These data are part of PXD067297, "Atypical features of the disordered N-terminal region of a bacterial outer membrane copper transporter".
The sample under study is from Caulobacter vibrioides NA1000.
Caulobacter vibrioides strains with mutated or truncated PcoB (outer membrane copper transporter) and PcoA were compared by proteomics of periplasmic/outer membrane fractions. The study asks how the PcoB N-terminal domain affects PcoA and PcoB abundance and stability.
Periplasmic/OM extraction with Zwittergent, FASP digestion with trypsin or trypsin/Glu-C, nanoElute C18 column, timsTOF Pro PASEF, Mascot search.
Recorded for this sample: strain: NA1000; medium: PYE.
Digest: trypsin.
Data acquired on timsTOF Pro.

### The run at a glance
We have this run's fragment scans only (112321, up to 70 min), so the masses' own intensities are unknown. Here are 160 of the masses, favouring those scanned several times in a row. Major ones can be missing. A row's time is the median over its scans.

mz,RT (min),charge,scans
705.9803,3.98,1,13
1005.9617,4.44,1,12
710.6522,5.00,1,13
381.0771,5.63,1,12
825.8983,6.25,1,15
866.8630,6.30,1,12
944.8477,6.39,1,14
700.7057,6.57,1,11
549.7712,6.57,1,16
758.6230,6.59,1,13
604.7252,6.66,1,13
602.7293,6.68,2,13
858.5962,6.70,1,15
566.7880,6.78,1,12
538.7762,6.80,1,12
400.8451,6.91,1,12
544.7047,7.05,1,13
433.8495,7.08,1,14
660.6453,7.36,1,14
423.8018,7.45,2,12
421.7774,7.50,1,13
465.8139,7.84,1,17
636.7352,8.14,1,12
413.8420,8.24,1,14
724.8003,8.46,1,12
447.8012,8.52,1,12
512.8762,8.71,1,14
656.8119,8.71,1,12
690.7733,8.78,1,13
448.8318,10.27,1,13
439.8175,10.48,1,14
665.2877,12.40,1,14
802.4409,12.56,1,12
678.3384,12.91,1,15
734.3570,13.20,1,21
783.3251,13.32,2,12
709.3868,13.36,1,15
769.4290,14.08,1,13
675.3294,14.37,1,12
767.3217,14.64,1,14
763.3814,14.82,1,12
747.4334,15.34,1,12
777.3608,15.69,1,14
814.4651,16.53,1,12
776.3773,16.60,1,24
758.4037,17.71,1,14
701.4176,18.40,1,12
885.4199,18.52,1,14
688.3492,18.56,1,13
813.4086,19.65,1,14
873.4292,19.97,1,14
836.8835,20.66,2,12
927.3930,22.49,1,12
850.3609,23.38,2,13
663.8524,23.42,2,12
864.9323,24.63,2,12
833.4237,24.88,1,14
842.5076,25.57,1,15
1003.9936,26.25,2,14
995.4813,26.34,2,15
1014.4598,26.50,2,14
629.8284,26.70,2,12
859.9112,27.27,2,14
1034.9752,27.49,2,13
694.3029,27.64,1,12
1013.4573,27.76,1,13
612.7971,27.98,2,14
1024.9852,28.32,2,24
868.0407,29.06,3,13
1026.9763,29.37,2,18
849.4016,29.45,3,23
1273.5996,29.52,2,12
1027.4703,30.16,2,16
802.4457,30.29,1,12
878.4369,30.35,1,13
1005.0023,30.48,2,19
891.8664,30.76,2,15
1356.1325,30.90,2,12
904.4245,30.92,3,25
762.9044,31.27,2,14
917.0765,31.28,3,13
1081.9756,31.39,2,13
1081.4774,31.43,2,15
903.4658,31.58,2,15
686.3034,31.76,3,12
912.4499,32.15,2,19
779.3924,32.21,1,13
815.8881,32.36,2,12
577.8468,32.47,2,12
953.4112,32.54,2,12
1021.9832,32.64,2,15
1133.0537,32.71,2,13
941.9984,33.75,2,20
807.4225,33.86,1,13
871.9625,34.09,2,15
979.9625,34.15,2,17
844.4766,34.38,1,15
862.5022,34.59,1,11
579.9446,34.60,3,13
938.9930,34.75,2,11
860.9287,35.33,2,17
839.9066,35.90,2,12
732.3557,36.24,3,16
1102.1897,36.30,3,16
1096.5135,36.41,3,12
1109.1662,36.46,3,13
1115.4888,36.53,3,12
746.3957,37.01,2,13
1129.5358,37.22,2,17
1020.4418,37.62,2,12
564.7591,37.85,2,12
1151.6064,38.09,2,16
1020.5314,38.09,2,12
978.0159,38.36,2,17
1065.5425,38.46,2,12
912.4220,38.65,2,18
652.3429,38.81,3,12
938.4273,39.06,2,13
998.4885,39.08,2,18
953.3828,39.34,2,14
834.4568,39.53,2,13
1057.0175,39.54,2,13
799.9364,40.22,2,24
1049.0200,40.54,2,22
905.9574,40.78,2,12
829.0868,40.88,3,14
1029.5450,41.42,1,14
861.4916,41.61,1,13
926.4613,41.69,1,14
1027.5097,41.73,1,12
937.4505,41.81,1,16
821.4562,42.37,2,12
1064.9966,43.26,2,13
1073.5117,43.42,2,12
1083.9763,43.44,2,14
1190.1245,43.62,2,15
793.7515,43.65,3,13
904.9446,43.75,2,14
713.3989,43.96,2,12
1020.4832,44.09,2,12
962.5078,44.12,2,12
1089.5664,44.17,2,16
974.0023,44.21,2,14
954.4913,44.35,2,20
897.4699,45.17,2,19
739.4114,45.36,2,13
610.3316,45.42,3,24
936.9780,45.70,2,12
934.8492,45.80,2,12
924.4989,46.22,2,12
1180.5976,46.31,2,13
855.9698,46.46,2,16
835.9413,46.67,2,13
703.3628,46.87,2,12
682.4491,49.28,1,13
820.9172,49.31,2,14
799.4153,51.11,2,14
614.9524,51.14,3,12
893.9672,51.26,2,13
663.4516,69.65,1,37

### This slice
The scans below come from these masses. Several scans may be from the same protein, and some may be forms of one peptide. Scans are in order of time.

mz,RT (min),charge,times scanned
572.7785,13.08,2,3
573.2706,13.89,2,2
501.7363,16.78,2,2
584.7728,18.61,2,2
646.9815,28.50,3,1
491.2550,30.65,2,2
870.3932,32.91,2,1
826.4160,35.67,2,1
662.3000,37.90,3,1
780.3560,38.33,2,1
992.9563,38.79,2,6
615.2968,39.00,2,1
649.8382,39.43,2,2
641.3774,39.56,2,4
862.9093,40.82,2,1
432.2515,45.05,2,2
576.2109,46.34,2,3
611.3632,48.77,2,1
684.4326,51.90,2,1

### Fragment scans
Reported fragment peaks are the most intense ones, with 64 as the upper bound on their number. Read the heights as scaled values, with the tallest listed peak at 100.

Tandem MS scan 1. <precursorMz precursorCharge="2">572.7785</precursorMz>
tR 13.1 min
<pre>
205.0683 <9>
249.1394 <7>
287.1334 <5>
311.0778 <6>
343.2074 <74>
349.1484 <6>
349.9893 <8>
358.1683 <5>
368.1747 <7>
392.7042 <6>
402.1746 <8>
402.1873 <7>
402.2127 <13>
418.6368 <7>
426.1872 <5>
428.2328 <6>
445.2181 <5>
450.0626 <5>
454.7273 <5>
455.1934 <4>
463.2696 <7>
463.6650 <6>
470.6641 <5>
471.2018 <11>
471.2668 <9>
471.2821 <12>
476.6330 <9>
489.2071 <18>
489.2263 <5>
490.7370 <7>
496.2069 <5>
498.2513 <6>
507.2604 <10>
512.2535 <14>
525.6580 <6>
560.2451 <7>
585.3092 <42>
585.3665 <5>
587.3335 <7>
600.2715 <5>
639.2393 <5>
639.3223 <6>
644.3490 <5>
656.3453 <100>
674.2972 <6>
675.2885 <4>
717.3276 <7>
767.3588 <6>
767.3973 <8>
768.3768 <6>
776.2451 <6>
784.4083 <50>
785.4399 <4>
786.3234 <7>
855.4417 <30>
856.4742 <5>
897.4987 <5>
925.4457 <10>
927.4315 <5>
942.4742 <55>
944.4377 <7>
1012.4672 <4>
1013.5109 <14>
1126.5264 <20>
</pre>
Best match: MASAQANQPAR (99%)
Protein: Uncharacterized protein (CCNA_02295, A0A0H3C8Q2)
Fragment assignments: y3 (343.2074); y4 (471.2668); y5 (585.3092); y6 (656.3453); y7 (784.4083); y7(2+) (392.7042); y8 (855.4417); y8(2+) (428.2328); y9 (942.4742); y10 (1013.5109); y10(2+) (507.2604); b5 (489.2071); b6 (560.2451); b7 (674.2972); y6-NH3 (639.3223); y9-NH3 (925.4457); y10-H2O(2+) (498.2513); b5-H2O (471.2018); SAQ internal (287.1334)

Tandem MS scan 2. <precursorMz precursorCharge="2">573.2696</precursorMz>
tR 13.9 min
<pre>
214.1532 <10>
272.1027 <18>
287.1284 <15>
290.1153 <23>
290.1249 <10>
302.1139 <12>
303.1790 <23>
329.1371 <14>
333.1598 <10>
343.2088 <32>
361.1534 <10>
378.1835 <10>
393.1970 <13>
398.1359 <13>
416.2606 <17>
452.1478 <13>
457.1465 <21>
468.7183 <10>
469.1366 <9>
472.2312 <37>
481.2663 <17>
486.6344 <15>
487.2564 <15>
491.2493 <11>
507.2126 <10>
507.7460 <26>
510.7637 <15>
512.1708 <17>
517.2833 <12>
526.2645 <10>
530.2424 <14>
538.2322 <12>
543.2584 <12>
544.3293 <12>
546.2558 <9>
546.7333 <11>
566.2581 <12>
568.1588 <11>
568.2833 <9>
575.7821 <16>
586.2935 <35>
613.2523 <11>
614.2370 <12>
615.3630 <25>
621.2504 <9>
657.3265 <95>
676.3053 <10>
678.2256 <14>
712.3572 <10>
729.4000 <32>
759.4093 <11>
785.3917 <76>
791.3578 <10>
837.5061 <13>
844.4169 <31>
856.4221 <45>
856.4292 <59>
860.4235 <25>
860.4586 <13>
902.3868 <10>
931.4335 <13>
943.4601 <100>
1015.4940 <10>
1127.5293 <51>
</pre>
Compared with scan 1, this peptide measures about 0.98 Da heavier. Shared peaks include scan 1's y3. Moved by the same mass, divided by the ion's charge: scan 1's y5 to 586.2935, y6 to 657.3265, y7 to 785.3917, y7(2+) to 393.1970, y8 to 856.4292.
Best match: MASAQANQ[Deamidated]PAR (70%) or MASAQAN[Deamidated]QPAR (30%)
Too few site-determining ions to place the modification firmly.
Protein: Uncharacterized protein (CCNA_02295, A0A0H3C8Q2)
Fragment assignments, assuming the first: y3 (343.2088); y5 (586.2935); y6 (657.3265); y7 (785.3917); y7(2+) (393.1970); y8 (856.4292); y9 (943.4601); y9(2+) (472.2312); y10(2+) (507.7460); b3 (290.1153); b4 (361.1534); b3-H2O (272.1027); a4 (333.1598)

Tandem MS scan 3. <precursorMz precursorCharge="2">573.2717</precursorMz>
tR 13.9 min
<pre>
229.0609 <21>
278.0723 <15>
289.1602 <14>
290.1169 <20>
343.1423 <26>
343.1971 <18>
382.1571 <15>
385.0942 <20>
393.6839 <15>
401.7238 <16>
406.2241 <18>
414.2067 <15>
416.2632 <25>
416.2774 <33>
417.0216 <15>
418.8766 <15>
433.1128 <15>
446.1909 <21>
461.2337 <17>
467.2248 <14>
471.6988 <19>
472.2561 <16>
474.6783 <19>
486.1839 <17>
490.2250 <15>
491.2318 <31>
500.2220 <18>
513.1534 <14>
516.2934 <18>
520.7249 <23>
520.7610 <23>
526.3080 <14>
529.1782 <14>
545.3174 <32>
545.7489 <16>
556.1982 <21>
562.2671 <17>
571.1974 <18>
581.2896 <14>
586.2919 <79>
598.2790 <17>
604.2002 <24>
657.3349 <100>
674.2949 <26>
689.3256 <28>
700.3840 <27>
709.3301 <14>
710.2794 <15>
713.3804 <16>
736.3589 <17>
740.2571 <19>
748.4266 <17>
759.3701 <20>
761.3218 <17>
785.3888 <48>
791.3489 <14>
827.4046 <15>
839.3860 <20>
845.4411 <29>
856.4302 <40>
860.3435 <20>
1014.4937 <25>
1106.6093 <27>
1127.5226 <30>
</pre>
Against scan 1, this peptide measures about 0.99 Da heavier. Recurring here: scan 1's b7. Shifted by that mass: that scan's y4 to 472.2561, y5 to 586.2919, y6 to 657.3349, y7 to 785.3888, y8 to 856.4302.
Best match: MASAQANQ[Deamidated]PAR (90%) or MASAQAN[Deamidated]QPAR (5%)
Too few site-determining ions to place the modification firmly.
Protein: Uncharacterized protein (CCNA_02295, A0A0H3C8Q2)
Fragment assignments, assuming the first: y4 (472.2561); y5 (586.2919); y6 (657.3349); y7 (785.3888); y8 (856.4302); y10 (1014.4937); b3 (290.1169); b7 (674.2949); y8-NH3 (839.3860); b4-H2O (343.1423)

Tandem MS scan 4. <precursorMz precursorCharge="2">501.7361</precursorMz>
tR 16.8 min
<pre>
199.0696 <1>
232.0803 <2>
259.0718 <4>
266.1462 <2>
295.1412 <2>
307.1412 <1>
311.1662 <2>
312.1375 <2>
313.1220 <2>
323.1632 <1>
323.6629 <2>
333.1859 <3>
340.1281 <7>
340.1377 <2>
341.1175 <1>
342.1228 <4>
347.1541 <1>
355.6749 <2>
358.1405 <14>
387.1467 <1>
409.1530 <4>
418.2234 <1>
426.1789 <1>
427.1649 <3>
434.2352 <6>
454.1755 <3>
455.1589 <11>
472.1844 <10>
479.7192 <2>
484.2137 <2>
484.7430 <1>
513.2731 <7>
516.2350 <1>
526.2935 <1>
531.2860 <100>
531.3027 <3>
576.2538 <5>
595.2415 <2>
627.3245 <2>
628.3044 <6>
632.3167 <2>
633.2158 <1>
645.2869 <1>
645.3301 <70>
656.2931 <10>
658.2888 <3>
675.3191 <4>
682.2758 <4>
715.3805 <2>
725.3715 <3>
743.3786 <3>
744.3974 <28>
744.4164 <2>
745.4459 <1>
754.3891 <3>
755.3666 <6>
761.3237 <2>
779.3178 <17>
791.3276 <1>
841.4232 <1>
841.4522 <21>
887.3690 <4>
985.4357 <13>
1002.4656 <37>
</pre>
Best match: C[Carbamidomethyl]PVDPTTGR (95%)
Protein: TonB-dependent receptor (CCNA_01042, A0A0H3C705) (or a close relative)
Fragment assignments: y3 (333.1859); y4 (434.2352); y5 (531.2860); y5(2+) (266.1462); y6(2+) (323.6629); b4 (472.1844); y5-H2O (513.2731); y6-H2O (628.3044); b4-H2O (454.1755); p (1002.4656)

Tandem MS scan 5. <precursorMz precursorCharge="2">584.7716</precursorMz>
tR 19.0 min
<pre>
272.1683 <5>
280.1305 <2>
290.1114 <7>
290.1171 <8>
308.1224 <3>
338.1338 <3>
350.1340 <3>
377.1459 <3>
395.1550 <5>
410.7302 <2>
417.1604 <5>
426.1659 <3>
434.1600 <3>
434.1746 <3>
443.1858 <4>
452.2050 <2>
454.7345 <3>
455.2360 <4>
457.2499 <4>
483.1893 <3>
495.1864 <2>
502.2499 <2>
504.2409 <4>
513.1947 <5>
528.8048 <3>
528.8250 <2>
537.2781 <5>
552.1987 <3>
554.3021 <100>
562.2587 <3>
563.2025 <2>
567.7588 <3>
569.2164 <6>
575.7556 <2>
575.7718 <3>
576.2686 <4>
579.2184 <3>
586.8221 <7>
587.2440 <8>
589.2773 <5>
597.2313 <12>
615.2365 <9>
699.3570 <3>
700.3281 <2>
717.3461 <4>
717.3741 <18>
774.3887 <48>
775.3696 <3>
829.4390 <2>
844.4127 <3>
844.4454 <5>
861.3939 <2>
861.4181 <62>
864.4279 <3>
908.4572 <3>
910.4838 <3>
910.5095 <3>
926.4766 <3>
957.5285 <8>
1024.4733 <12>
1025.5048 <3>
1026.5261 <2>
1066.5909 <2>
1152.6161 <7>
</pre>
Best match: GSYSGYPNAPR (99%)
Protein: TonB-dependent receptor (CCNA_01042, A0A0H3C705)
Fragment assignments: y2 (272.1683); y4 (457.2499); y5 (554.3021); y6 (717.3741); y7 (774.3887); y8 (861.4181); y9 (1024.4733); b3 (308.1224); b4 (395.1550); b6 (615.2365); y5-NH3 (537.2781); y6-NH3 (700.3281); b3-H2O (290.1114); b4-H2O (377.1459); b5-H2O (434.1600); b6-H2O (597.2313); a3 (280.1305); a6 (587.2440); p-H2O(2+) (575.7718); SYS internal (338.1338); p-H2O(2+) isotope (576.2686)

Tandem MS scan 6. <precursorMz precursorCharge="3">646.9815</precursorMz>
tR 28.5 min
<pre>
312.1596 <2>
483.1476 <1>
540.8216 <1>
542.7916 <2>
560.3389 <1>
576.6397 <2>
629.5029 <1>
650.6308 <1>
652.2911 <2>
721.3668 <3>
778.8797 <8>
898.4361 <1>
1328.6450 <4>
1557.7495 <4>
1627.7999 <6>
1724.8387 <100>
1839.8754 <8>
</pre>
Best match: VDPADIDETPLRDETPR (90%)
Protein: dTTP/UTP pyrophosphatase (CCNA_02427, A0A0H3CAF3)
Fragment assignments: y9(2+) (542.7916); y11 (1328.6450); y12(2+) (721.3668); y13(2+) (778.8797); y14 (1627.7999); y15 (1724.8387); y16 (1839.8754); b3 (312.1596)

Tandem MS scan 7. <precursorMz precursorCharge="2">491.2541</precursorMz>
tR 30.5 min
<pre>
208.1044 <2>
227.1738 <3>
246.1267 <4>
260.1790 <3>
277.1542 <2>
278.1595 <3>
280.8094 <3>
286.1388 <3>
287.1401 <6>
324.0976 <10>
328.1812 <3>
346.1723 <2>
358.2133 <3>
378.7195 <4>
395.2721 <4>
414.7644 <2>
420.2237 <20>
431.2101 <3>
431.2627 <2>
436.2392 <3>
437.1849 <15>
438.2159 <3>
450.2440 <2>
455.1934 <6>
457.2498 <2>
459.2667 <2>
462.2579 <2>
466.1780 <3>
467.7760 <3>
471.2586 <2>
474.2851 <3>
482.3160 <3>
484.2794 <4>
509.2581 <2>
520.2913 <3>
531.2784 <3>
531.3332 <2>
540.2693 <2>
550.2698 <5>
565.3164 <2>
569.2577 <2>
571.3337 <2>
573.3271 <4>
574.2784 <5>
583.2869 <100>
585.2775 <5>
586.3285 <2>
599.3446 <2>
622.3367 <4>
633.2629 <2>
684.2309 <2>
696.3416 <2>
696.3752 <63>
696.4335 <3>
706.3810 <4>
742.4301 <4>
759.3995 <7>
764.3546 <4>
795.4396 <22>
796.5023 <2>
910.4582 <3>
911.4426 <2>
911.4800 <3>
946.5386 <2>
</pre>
Best match: ADVLYC[Carbamidomethyl]LK (99%)
Protein: dTTP/UTP pyrophosphatase (CCNA_02427, A0A0H3CAF3)
Fragment assignments: y3 (420.2237); y4 (583.2869); y5 (696.3752); y6 (795.4396); y7 (910.4582); b3 (286.1388); LY internal (277.1542); YC[Carbamidomethyl] internal (324.0976); LYC[Carbamidomethyl] internal (437.1849); LYC[Carbamidomethyl]L internal (550.2698)

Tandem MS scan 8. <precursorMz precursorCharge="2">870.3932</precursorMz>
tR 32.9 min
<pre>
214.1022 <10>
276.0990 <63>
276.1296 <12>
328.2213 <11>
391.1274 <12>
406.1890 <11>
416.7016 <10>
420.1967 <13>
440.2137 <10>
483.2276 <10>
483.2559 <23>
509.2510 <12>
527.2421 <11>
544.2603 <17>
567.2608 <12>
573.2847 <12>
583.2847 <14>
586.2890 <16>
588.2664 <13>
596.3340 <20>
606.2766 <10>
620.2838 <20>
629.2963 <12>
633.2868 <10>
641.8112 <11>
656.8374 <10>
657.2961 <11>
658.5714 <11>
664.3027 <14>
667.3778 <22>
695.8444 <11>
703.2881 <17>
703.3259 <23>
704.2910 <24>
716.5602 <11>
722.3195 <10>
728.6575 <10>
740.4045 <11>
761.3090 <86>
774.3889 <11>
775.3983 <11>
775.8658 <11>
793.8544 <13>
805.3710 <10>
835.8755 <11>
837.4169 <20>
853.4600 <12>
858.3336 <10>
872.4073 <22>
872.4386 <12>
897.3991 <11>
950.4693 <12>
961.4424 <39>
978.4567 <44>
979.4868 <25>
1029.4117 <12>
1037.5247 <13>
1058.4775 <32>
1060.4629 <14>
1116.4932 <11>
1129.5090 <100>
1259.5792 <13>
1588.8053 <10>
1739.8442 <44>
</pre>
Best match: ATYFQAGQGIDDYYK (45%)
Protein: TonB-dependent receptor (CCNA_01042, A0A0H3C705), if the peptide is right
Fragment assignments: y4 (588.2664); y5 (703.2881); y9 (1058.4775); y10 (1129.5090); y11(2+) (629.2963); b4 (483.2276); b10 (1037.5247); y11-H2O(2+) (620.2838); b6-H2O (664.3027); b7-NH3 (722.3195)

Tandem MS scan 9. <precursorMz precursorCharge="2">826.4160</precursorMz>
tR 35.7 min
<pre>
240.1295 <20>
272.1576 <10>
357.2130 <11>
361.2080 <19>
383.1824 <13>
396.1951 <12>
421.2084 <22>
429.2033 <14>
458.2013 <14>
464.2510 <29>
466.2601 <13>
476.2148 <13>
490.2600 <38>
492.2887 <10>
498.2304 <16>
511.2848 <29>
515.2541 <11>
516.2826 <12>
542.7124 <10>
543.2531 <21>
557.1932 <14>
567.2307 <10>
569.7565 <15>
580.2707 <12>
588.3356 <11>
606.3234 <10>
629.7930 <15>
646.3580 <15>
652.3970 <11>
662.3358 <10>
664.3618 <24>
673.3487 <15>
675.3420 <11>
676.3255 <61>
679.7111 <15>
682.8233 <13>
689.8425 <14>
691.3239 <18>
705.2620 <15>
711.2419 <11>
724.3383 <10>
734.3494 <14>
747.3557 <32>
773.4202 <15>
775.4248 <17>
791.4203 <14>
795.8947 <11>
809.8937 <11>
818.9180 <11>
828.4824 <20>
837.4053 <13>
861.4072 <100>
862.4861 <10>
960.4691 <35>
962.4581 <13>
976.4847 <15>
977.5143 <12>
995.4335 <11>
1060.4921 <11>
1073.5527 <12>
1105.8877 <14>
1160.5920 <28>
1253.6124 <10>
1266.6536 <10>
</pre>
Best match: TGLGYSLVNAGEESVR (99%)
Protein: TonB-dependent receptor (CCNA_01042, A0A0H3C705)
Fragment assignments: y4 (490.2600); y6 (676.3255); y7 (747.3557); y8 (861.4072); y9 (960.4691); y10 (1073.5527); y11 (1160.5920); y12(2+) (662.3358); b3 (272.1576); b8 (791.4203); b8-H2O (773.4202); LGYS internal (421.2084)

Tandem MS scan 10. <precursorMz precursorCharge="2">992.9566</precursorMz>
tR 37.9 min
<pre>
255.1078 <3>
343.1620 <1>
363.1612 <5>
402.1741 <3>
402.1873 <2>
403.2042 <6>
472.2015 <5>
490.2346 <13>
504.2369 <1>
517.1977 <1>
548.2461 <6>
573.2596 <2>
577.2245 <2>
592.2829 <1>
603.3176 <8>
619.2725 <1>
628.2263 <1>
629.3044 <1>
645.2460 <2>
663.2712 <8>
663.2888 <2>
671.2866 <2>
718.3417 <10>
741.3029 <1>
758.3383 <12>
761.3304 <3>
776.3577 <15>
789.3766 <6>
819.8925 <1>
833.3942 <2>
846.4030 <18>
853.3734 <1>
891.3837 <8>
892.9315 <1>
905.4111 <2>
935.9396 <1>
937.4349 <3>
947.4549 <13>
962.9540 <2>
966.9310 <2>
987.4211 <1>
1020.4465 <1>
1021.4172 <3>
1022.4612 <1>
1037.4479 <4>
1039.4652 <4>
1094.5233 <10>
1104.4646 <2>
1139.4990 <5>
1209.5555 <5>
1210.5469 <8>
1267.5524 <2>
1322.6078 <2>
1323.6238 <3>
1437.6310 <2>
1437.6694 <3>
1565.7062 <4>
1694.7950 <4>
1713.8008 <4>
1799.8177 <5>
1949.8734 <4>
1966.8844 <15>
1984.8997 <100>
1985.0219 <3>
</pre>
Best match: NASFQDIDFTGADISNNR (99%)
Protein: TonB-dependent receptor (CCNA_01042, A0A0H3C705)
Fragment assignments: y3 (403.2042); y4 (490.2346); y5 (603.3176); y6 (718.3417); y7 (789.3766); y8 (846.4030); y9 (947.4549); y10 (1094.5233); y11 (1209.5555); y12 (1322.6078); y13 (1437.6694); y14 (1565.7062); y16 (1799.8177); y17(2+) (935.9396); b5 (548.2461); b6 (663.2712); b7 (776.3577); b8 (891.3837); b10 (1139.4990); b12 (1267.5524); y15-H2O (1694.7950); b3-H2O (255.1078); b4-H2O (402.1741); b7-H2O (758.3383); b9-H2O (1020.4465); b9-NH3 (1021.4172); p (1984.8997); QDID internal (472.2015)

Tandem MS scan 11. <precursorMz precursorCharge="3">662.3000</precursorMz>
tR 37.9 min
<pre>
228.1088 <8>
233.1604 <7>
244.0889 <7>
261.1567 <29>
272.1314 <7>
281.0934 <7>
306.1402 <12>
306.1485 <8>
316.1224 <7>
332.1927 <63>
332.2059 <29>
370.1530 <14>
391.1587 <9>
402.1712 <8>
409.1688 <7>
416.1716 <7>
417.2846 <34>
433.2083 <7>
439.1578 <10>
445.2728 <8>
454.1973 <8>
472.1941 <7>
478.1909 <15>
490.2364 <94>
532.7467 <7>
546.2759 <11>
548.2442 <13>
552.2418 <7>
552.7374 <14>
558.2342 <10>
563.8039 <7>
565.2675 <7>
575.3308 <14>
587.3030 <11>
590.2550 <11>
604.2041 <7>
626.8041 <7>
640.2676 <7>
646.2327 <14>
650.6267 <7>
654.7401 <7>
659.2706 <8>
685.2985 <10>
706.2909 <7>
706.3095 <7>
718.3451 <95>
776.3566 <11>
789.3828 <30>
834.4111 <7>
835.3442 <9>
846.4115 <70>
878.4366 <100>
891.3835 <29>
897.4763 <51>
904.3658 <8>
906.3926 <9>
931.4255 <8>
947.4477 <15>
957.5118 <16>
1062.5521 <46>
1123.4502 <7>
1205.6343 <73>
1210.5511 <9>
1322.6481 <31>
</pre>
The same neutral mass as scan 10, in a different charge state and at about the same time. Shared peaks include that scan's b5, b7, b8, y4, y6, y7, y8 and y9.
Best match: NASFQDIDFTGADISNNR (99%)
Protein: TonB-dependent receptor (CCNA_01042, A0A0H3C705)
Fragment assignments: y4 (490.2364); y6 (718.3451); y7 (789.3828); y8 (846.4115); y9 (947.4477); y12 (1322.6481); b5 (548.2442); b7 (776.3566); b8 (891.3835); y2-NH3 (272.1314); b4-H2O (402.1712); SNN internal (316.1224); FQD internal (391.1587); SFQD internal (478.1909)

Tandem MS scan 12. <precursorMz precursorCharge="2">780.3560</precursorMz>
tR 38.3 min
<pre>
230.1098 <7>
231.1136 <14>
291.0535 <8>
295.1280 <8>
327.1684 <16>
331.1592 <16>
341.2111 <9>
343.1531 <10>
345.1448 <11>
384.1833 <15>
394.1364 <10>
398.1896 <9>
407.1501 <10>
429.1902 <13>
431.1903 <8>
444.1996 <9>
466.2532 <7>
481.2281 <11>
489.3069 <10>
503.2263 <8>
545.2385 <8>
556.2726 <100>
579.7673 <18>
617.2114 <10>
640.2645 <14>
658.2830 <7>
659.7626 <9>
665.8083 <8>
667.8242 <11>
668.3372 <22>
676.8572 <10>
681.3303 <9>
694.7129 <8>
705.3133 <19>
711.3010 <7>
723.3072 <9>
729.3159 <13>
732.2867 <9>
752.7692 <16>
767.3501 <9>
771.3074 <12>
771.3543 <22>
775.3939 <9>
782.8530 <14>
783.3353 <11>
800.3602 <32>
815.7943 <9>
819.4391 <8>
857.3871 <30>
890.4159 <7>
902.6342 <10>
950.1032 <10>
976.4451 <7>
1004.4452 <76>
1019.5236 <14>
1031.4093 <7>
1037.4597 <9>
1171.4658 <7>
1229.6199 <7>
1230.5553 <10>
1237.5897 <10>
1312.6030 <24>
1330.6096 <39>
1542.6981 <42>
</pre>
Best match: DPFGGPSAAGFPGATPN (90%)
Protein: Uncharacterized protein (CCNA_02295, A0A0H3C8Q2)
Fragment assignments: y2 (230.1098); y3 (331.1592); y6 (556.2726); b7 (658.2830); b8 (729.3159); b9 (800.3602); b10 (857.3871); b11 (1004.4452); b15 (1330.6096); y4-H2O (384.1833); b7-H2O (640.2645); b8-H2O (711.3010); b15-H2O (1312.6030); p-H2O(2+) (771.3543); PSAA internal (327.1684)

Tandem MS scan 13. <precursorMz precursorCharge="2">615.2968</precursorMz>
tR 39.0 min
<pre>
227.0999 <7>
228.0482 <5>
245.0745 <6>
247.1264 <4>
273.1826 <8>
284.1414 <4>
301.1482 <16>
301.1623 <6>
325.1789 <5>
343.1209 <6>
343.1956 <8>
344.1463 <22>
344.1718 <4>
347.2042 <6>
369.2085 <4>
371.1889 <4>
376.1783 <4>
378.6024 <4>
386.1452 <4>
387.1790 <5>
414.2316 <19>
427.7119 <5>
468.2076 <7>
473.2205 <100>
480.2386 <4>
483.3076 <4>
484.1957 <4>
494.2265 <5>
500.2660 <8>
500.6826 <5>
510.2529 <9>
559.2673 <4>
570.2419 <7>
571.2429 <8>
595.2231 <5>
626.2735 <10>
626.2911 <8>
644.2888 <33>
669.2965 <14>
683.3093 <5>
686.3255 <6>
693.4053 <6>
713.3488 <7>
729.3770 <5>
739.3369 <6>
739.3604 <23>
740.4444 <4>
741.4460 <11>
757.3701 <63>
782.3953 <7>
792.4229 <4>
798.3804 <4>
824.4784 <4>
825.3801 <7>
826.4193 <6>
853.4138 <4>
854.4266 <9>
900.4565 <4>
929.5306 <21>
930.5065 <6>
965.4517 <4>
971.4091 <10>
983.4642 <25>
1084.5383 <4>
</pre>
Best match: SAAALDDLPEVE (99%)
Protein: TonB-dependent receptor (CCNA_01042, A0A0H3C705)
Fragment assignments: y2 (247.1264); y3 (376.1783); y4 (473.2205); b4 (301.1482); b5 (414.2316); b7 (644.2888); b8 (757.3701); b9 (854.4266); b10 (983.4642); b7-H2O (626.2735); b8-H2O (739.3604); b10-H2O (965.4517); a8 (729.3770); PE internal (227.0999); LDD internal (344.1463); AALD internal (371.1889)

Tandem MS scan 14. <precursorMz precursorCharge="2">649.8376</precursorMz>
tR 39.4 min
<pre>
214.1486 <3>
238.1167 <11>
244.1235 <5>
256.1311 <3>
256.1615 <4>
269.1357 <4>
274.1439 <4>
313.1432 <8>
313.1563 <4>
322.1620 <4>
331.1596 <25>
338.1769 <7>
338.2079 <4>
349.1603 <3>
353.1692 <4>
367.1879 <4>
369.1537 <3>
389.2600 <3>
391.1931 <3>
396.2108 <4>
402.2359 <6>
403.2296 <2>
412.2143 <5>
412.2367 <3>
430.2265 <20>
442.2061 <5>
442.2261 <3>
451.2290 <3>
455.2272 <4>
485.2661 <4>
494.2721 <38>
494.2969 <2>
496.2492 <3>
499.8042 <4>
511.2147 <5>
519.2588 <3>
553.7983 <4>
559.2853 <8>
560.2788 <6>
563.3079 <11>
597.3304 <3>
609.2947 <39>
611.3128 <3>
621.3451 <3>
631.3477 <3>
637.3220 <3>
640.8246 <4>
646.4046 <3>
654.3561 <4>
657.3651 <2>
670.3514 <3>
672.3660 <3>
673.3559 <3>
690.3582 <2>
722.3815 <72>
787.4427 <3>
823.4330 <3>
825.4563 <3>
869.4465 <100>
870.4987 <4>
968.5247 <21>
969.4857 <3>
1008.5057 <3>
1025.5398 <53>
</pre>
Best match: SSVGVFIDGVYR (99%)
Protein: TonB-dependent receptor (CCNA_01042, A0A0H3C705)
Fragment assignments: y2 (338.1769); y4 (494.2721); y5 (609.2947); y6 (722.3815); y7 (869.4465); y8 (968.5247); y9 (1025.5398); b3 (274.1439); b4 (331.1596); b5 (430.2265); y9-NH3 (1008.5057); y10-H2O(2+) (553.7983); y11-H2O(2+) (597.3304); b3-H2O (256.1311); b4-H2O (313.1563); b5-H2O (412.2143); b6-H2O (559.2853); b7-H2O (672.3660); a5 (402.2359); p-H2O(2+) (640.8246); VGVF internal (403.2296)

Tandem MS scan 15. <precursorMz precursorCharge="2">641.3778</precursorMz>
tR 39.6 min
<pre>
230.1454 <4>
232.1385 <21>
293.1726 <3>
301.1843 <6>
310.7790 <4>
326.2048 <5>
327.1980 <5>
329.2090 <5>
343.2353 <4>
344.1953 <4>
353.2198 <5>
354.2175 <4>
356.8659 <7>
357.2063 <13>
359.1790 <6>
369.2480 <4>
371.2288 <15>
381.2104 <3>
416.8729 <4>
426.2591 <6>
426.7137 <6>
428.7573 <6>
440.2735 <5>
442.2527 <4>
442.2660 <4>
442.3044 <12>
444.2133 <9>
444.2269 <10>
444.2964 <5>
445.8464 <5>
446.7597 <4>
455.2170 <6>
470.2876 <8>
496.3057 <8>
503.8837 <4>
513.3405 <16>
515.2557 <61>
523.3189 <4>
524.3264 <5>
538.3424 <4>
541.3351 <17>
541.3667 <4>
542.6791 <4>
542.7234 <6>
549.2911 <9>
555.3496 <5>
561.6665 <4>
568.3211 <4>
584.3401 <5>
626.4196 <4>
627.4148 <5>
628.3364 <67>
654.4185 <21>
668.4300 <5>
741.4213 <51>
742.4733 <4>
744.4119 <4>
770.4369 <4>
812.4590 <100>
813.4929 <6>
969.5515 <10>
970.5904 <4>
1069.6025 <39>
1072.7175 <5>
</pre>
Best match: VLTGVALIAPDGR (99%)
Protein: dTTP/UTP pyrophosphatase (CCNA_02427, A0A0H3CAF3)
Fragment assignments: y2 (232.1385); y4 (444.2269); y5 (515.2557); y6 (628.3364); y7 (741.4213); y8 (812.4590); y11 (1069.6025); b4 (371.2288); b6 (541.3351); b7 (654.4185); b4-H2O (353.2198); b6-H2O (523.3189); a4 (343.2353); a6 (513.3405); a7 (626.4196); ALIA internal (369.2480)

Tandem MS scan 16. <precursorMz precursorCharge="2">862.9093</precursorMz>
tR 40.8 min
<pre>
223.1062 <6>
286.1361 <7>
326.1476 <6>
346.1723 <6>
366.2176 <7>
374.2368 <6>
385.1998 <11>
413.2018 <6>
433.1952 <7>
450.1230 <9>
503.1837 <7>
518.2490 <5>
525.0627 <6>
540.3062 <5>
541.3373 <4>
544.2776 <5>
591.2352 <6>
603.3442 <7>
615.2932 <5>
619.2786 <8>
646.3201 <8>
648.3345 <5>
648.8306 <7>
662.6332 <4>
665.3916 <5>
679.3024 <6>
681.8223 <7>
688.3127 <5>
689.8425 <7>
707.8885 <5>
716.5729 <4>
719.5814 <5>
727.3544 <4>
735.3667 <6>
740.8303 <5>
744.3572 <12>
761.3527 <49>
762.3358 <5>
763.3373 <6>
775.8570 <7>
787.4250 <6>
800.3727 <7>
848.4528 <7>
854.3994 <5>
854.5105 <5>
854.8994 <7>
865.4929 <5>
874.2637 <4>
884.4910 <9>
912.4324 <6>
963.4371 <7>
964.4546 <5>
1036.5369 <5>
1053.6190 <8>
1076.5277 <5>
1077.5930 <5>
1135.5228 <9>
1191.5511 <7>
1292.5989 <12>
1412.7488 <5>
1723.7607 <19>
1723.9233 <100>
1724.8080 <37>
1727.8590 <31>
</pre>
Best match: DGLFTN[Deamidated]LTTGSDVNNR (80%)
Protein: TonB-dependent receptor (CCNA_01042, A0A0H3C705), if the peptide is right
Fragment assignments: y7 (761.3527); y9 (963.4371); y10 (1076.5277); y11 (1191.5511); y12 (1292.5989); b3 (286.1361); b9 (964.4546); b7-H2O (744.3572); p-NH3(2+) (854.3994); p-NH3(2+) isotope (854.8994)

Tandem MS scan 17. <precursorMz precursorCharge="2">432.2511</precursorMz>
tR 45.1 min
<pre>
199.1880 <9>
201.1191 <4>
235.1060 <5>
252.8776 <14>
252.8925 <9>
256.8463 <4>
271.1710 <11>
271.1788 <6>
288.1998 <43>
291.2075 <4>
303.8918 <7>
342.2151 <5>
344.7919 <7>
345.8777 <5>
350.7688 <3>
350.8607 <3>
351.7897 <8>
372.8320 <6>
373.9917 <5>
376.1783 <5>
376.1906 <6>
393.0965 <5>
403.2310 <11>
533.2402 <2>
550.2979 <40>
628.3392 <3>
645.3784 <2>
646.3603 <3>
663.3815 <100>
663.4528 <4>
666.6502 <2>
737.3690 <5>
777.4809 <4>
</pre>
Best match: SLLFDLR (99%)
Protein: Undecaprenyl-phosphate beta-N-acetyl-D-fucosaminephosphotransferase (CCNA_01553, A0A0H3C8D9)
Fragment assignments: y2 (288.1998); y3 (403.2310); y4 (550.2979); y5 (663.3815); y2-NH3 (271.1788); y5-H2O (645.3784); y5-NH3 (646.3603)

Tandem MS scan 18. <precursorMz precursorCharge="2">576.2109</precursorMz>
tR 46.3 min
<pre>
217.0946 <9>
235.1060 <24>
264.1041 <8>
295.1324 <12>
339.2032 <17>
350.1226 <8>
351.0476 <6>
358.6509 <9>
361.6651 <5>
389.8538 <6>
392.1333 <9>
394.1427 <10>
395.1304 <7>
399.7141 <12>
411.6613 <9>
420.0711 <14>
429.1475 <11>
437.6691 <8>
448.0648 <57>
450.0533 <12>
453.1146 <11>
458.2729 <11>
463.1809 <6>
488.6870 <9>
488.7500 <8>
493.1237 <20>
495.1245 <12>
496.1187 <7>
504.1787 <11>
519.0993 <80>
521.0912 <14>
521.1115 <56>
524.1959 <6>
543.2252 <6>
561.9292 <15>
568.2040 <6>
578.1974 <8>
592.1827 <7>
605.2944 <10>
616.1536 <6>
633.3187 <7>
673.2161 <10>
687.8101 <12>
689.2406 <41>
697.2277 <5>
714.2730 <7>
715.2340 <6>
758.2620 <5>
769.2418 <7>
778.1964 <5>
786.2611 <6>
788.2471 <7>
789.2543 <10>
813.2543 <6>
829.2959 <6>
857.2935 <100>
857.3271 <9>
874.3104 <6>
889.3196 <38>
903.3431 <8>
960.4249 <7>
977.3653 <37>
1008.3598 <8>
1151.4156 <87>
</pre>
Best match: no reliable match

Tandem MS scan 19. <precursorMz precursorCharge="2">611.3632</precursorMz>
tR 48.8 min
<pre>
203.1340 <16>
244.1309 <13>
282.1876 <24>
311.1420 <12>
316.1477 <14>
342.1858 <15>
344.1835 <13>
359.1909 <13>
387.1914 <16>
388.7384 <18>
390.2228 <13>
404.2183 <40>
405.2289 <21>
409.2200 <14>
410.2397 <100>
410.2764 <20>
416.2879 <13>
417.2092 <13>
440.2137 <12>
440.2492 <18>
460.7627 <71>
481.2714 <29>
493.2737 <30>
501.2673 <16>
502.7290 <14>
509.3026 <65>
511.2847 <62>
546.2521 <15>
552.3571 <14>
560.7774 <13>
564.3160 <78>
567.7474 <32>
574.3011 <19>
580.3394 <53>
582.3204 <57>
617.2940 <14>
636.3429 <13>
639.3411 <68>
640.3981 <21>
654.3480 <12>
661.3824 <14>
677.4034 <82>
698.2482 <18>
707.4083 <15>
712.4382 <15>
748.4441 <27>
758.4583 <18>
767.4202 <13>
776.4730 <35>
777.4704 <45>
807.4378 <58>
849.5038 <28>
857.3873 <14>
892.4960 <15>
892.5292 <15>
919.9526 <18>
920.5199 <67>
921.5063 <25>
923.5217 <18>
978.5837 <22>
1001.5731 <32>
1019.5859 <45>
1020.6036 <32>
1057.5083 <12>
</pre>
Best match: TAAPVAAGPALVLA (99%)
Protein: dTTP/UTP pyrophosphatase (CCNA_02427, A0A0H3CAF3)
Fragment assignments: y7 (640.3981); y11 (978.5837); b3 (244.1309); b5 (440.2492); b6 (511.2847); b7 (582.3204); b8 (639.3411); b10 (807.4378); b11 (920.5199); b12 (1019.5859); b6-H2O (493.2737); b7-H2O (564.3160); b12-H2O (1001.5731)

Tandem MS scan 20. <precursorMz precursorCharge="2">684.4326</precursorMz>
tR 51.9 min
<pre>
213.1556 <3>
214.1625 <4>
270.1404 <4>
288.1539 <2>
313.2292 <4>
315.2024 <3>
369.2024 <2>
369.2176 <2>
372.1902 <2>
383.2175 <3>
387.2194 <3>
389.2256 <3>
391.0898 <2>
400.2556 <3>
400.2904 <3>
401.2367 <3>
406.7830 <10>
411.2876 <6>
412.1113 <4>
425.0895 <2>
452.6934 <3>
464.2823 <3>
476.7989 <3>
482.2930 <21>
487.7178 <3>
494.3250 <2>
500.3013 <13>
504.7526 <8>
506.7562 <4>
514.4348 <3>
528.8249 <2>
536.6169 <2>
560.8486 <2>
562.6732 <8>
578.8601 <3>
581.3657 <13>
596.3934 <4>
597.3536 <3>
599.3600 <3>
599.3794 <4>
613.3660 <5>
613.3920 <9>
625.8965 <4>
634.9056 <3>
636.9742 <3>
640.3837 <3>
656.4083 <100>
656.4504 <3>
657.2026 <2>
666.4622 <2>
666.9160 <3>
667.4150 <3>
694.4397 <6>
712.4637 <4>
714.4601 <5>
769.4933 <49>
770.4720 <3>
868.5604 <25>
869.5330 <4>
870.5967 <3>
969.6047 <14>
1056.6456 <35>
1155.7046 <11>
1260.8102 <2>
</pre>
Best match: VLVSTVIPVLTAR (99%)
Protein: Undecaprenyl-phosphate beta-N-acetyl-D-fucosaminephosphotransferase (CCNA_01553, A0A0H3C8D9)
Fragment assignments: y6 (656.4083); y7 (769.4933); y8 (868.5604); y9 (969.6047); y10 (1056.6456); y10(2+) (528.8249); y11 (1155.7046); y12(2+) (634.9056); b2 (213.1556); b5 (500.3013); b6 (599.3794); b7 (712.4637); y9-NH3(2+) (476.7989); y12-H2O(2+) (625.8965); b5-H2O (482.2930); b6-H2O (581.3657); b7-H2O (694.4397); VST internal (288.1539); LVST internal (401.2367)

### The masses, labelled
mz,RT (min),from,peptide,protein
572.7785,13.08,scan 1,MASAQANQPAR,Uncharacterized protein (A0A0H3C8Q2)
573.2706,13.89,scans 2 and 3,MASAQANQ[Deamidated]PAR (site uncertain),Uncharacterized protein (A0A0H3C8Q2)
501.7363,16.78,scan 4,C[Carbamidomethyl]PVDPTTGR,TonB-dependent receptor (A0A0H3C705) (or a close relative)
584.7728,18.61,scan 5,GSYSGYPNAPR,TonB-dependent receptor (A0A0H3C705)
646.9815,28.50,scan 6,VDPADIDETPLRDETPR,dTTP/UTP pyrophosphatase (A0A0H3CAF3)
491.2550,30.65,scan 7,ADVLYC[Carbamidomethyl]LK,dTTP/UTP pyrophosphatase (A0A0H3CAF3)
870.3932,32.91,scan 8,ATYFQAGQGIDDYYK (only a guess),"TonB-dependent receptor (A0A0H3C705), if the peptide is right"
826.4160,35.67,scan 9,TGLGYSLVNAGEESVR,TonB-dependent receptor (A0A0H3C705)
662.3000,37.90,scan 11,NASFQDIDFTGADISNNR,TonB-dependent receptor (A0A0H3C705)
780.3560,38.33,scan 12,DPFGGPSAAGFPGATPN,Uncharacterized protein (A0A0H3C8Q2)
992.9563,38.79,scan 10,NASFQDIDFTGADISNNR,TonB-dependent receptor (A0A0H3C705)
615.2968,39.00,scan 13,SAAALDDLPEVE,TonB-dependent receptor (A0A0H3C705)
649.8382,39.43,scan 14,SSVGVFIDGVYR,TonB-dependent receptor (A0A0H3C705)
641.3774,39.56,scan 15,VLTGVALIAPDGR,dTTP/UTP pyrophosphatase (A0A0H3CAF3)
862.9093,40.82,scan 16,DGLFTN[Deamidated]LTTGSDVNNR (uncertain),"TonB-dependent receptor (A0A0H3C705), if the peptide is right"
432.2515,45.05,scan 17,SLLFDLR,Undecaprenyl-phosphate beta-N-acetyl-D-fucosaminephosphotransferase (A0A0H3C8D9)
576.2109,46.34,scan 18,unknown,-
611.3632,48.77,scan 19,TAAPVAAGPALVLA,dTTP/UTP pyrophosphatase (A0A0H3CAF3)
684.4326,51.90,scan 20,VLVSTVIPVLTAR,Undecaprenyl-phosphate beta-N-acetyl-D-fucosaminephosphotransferase (A0A0H3C8D9)

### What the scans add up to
- Scans 1, 2, 3 and 12: 2 peptides of Uncharacterized protein (CCNA_02295, A0A0H3C8Q2). These scans cover residues 53-63 and 90-106 of its 106 residues.
- Scans 4, 5, 9, 10, 11, 13 and 14: 6 peptides of TonB-dependent receptor (CCNA_01042, A0A0H3C705). These scans cover residues 108-119, 122-133, 326-343, 641-656, 699-707 and 811-821 of its 831 residues. 1 of the peptides could also come from a close relative. Scans 8 and 16 may belong here too.
- Scans 6, 7, 15 and 19: 4 peptides of dTTP/UTP pyrophosphatase (CCNA_02427, A0A0H3CAF3). These scans cover residues 5-18, 38-54, 98-105 and 114-126 of its 201 residues.
- Scans 17 and 20: 2 peptides of Undecaprenyl-phosphate beta-N-acetyl-D-fucosaminephosphotransferase (CCNA_01553, A0A0H3C8D9). These scans cover residues 163-182 of its 186 residues.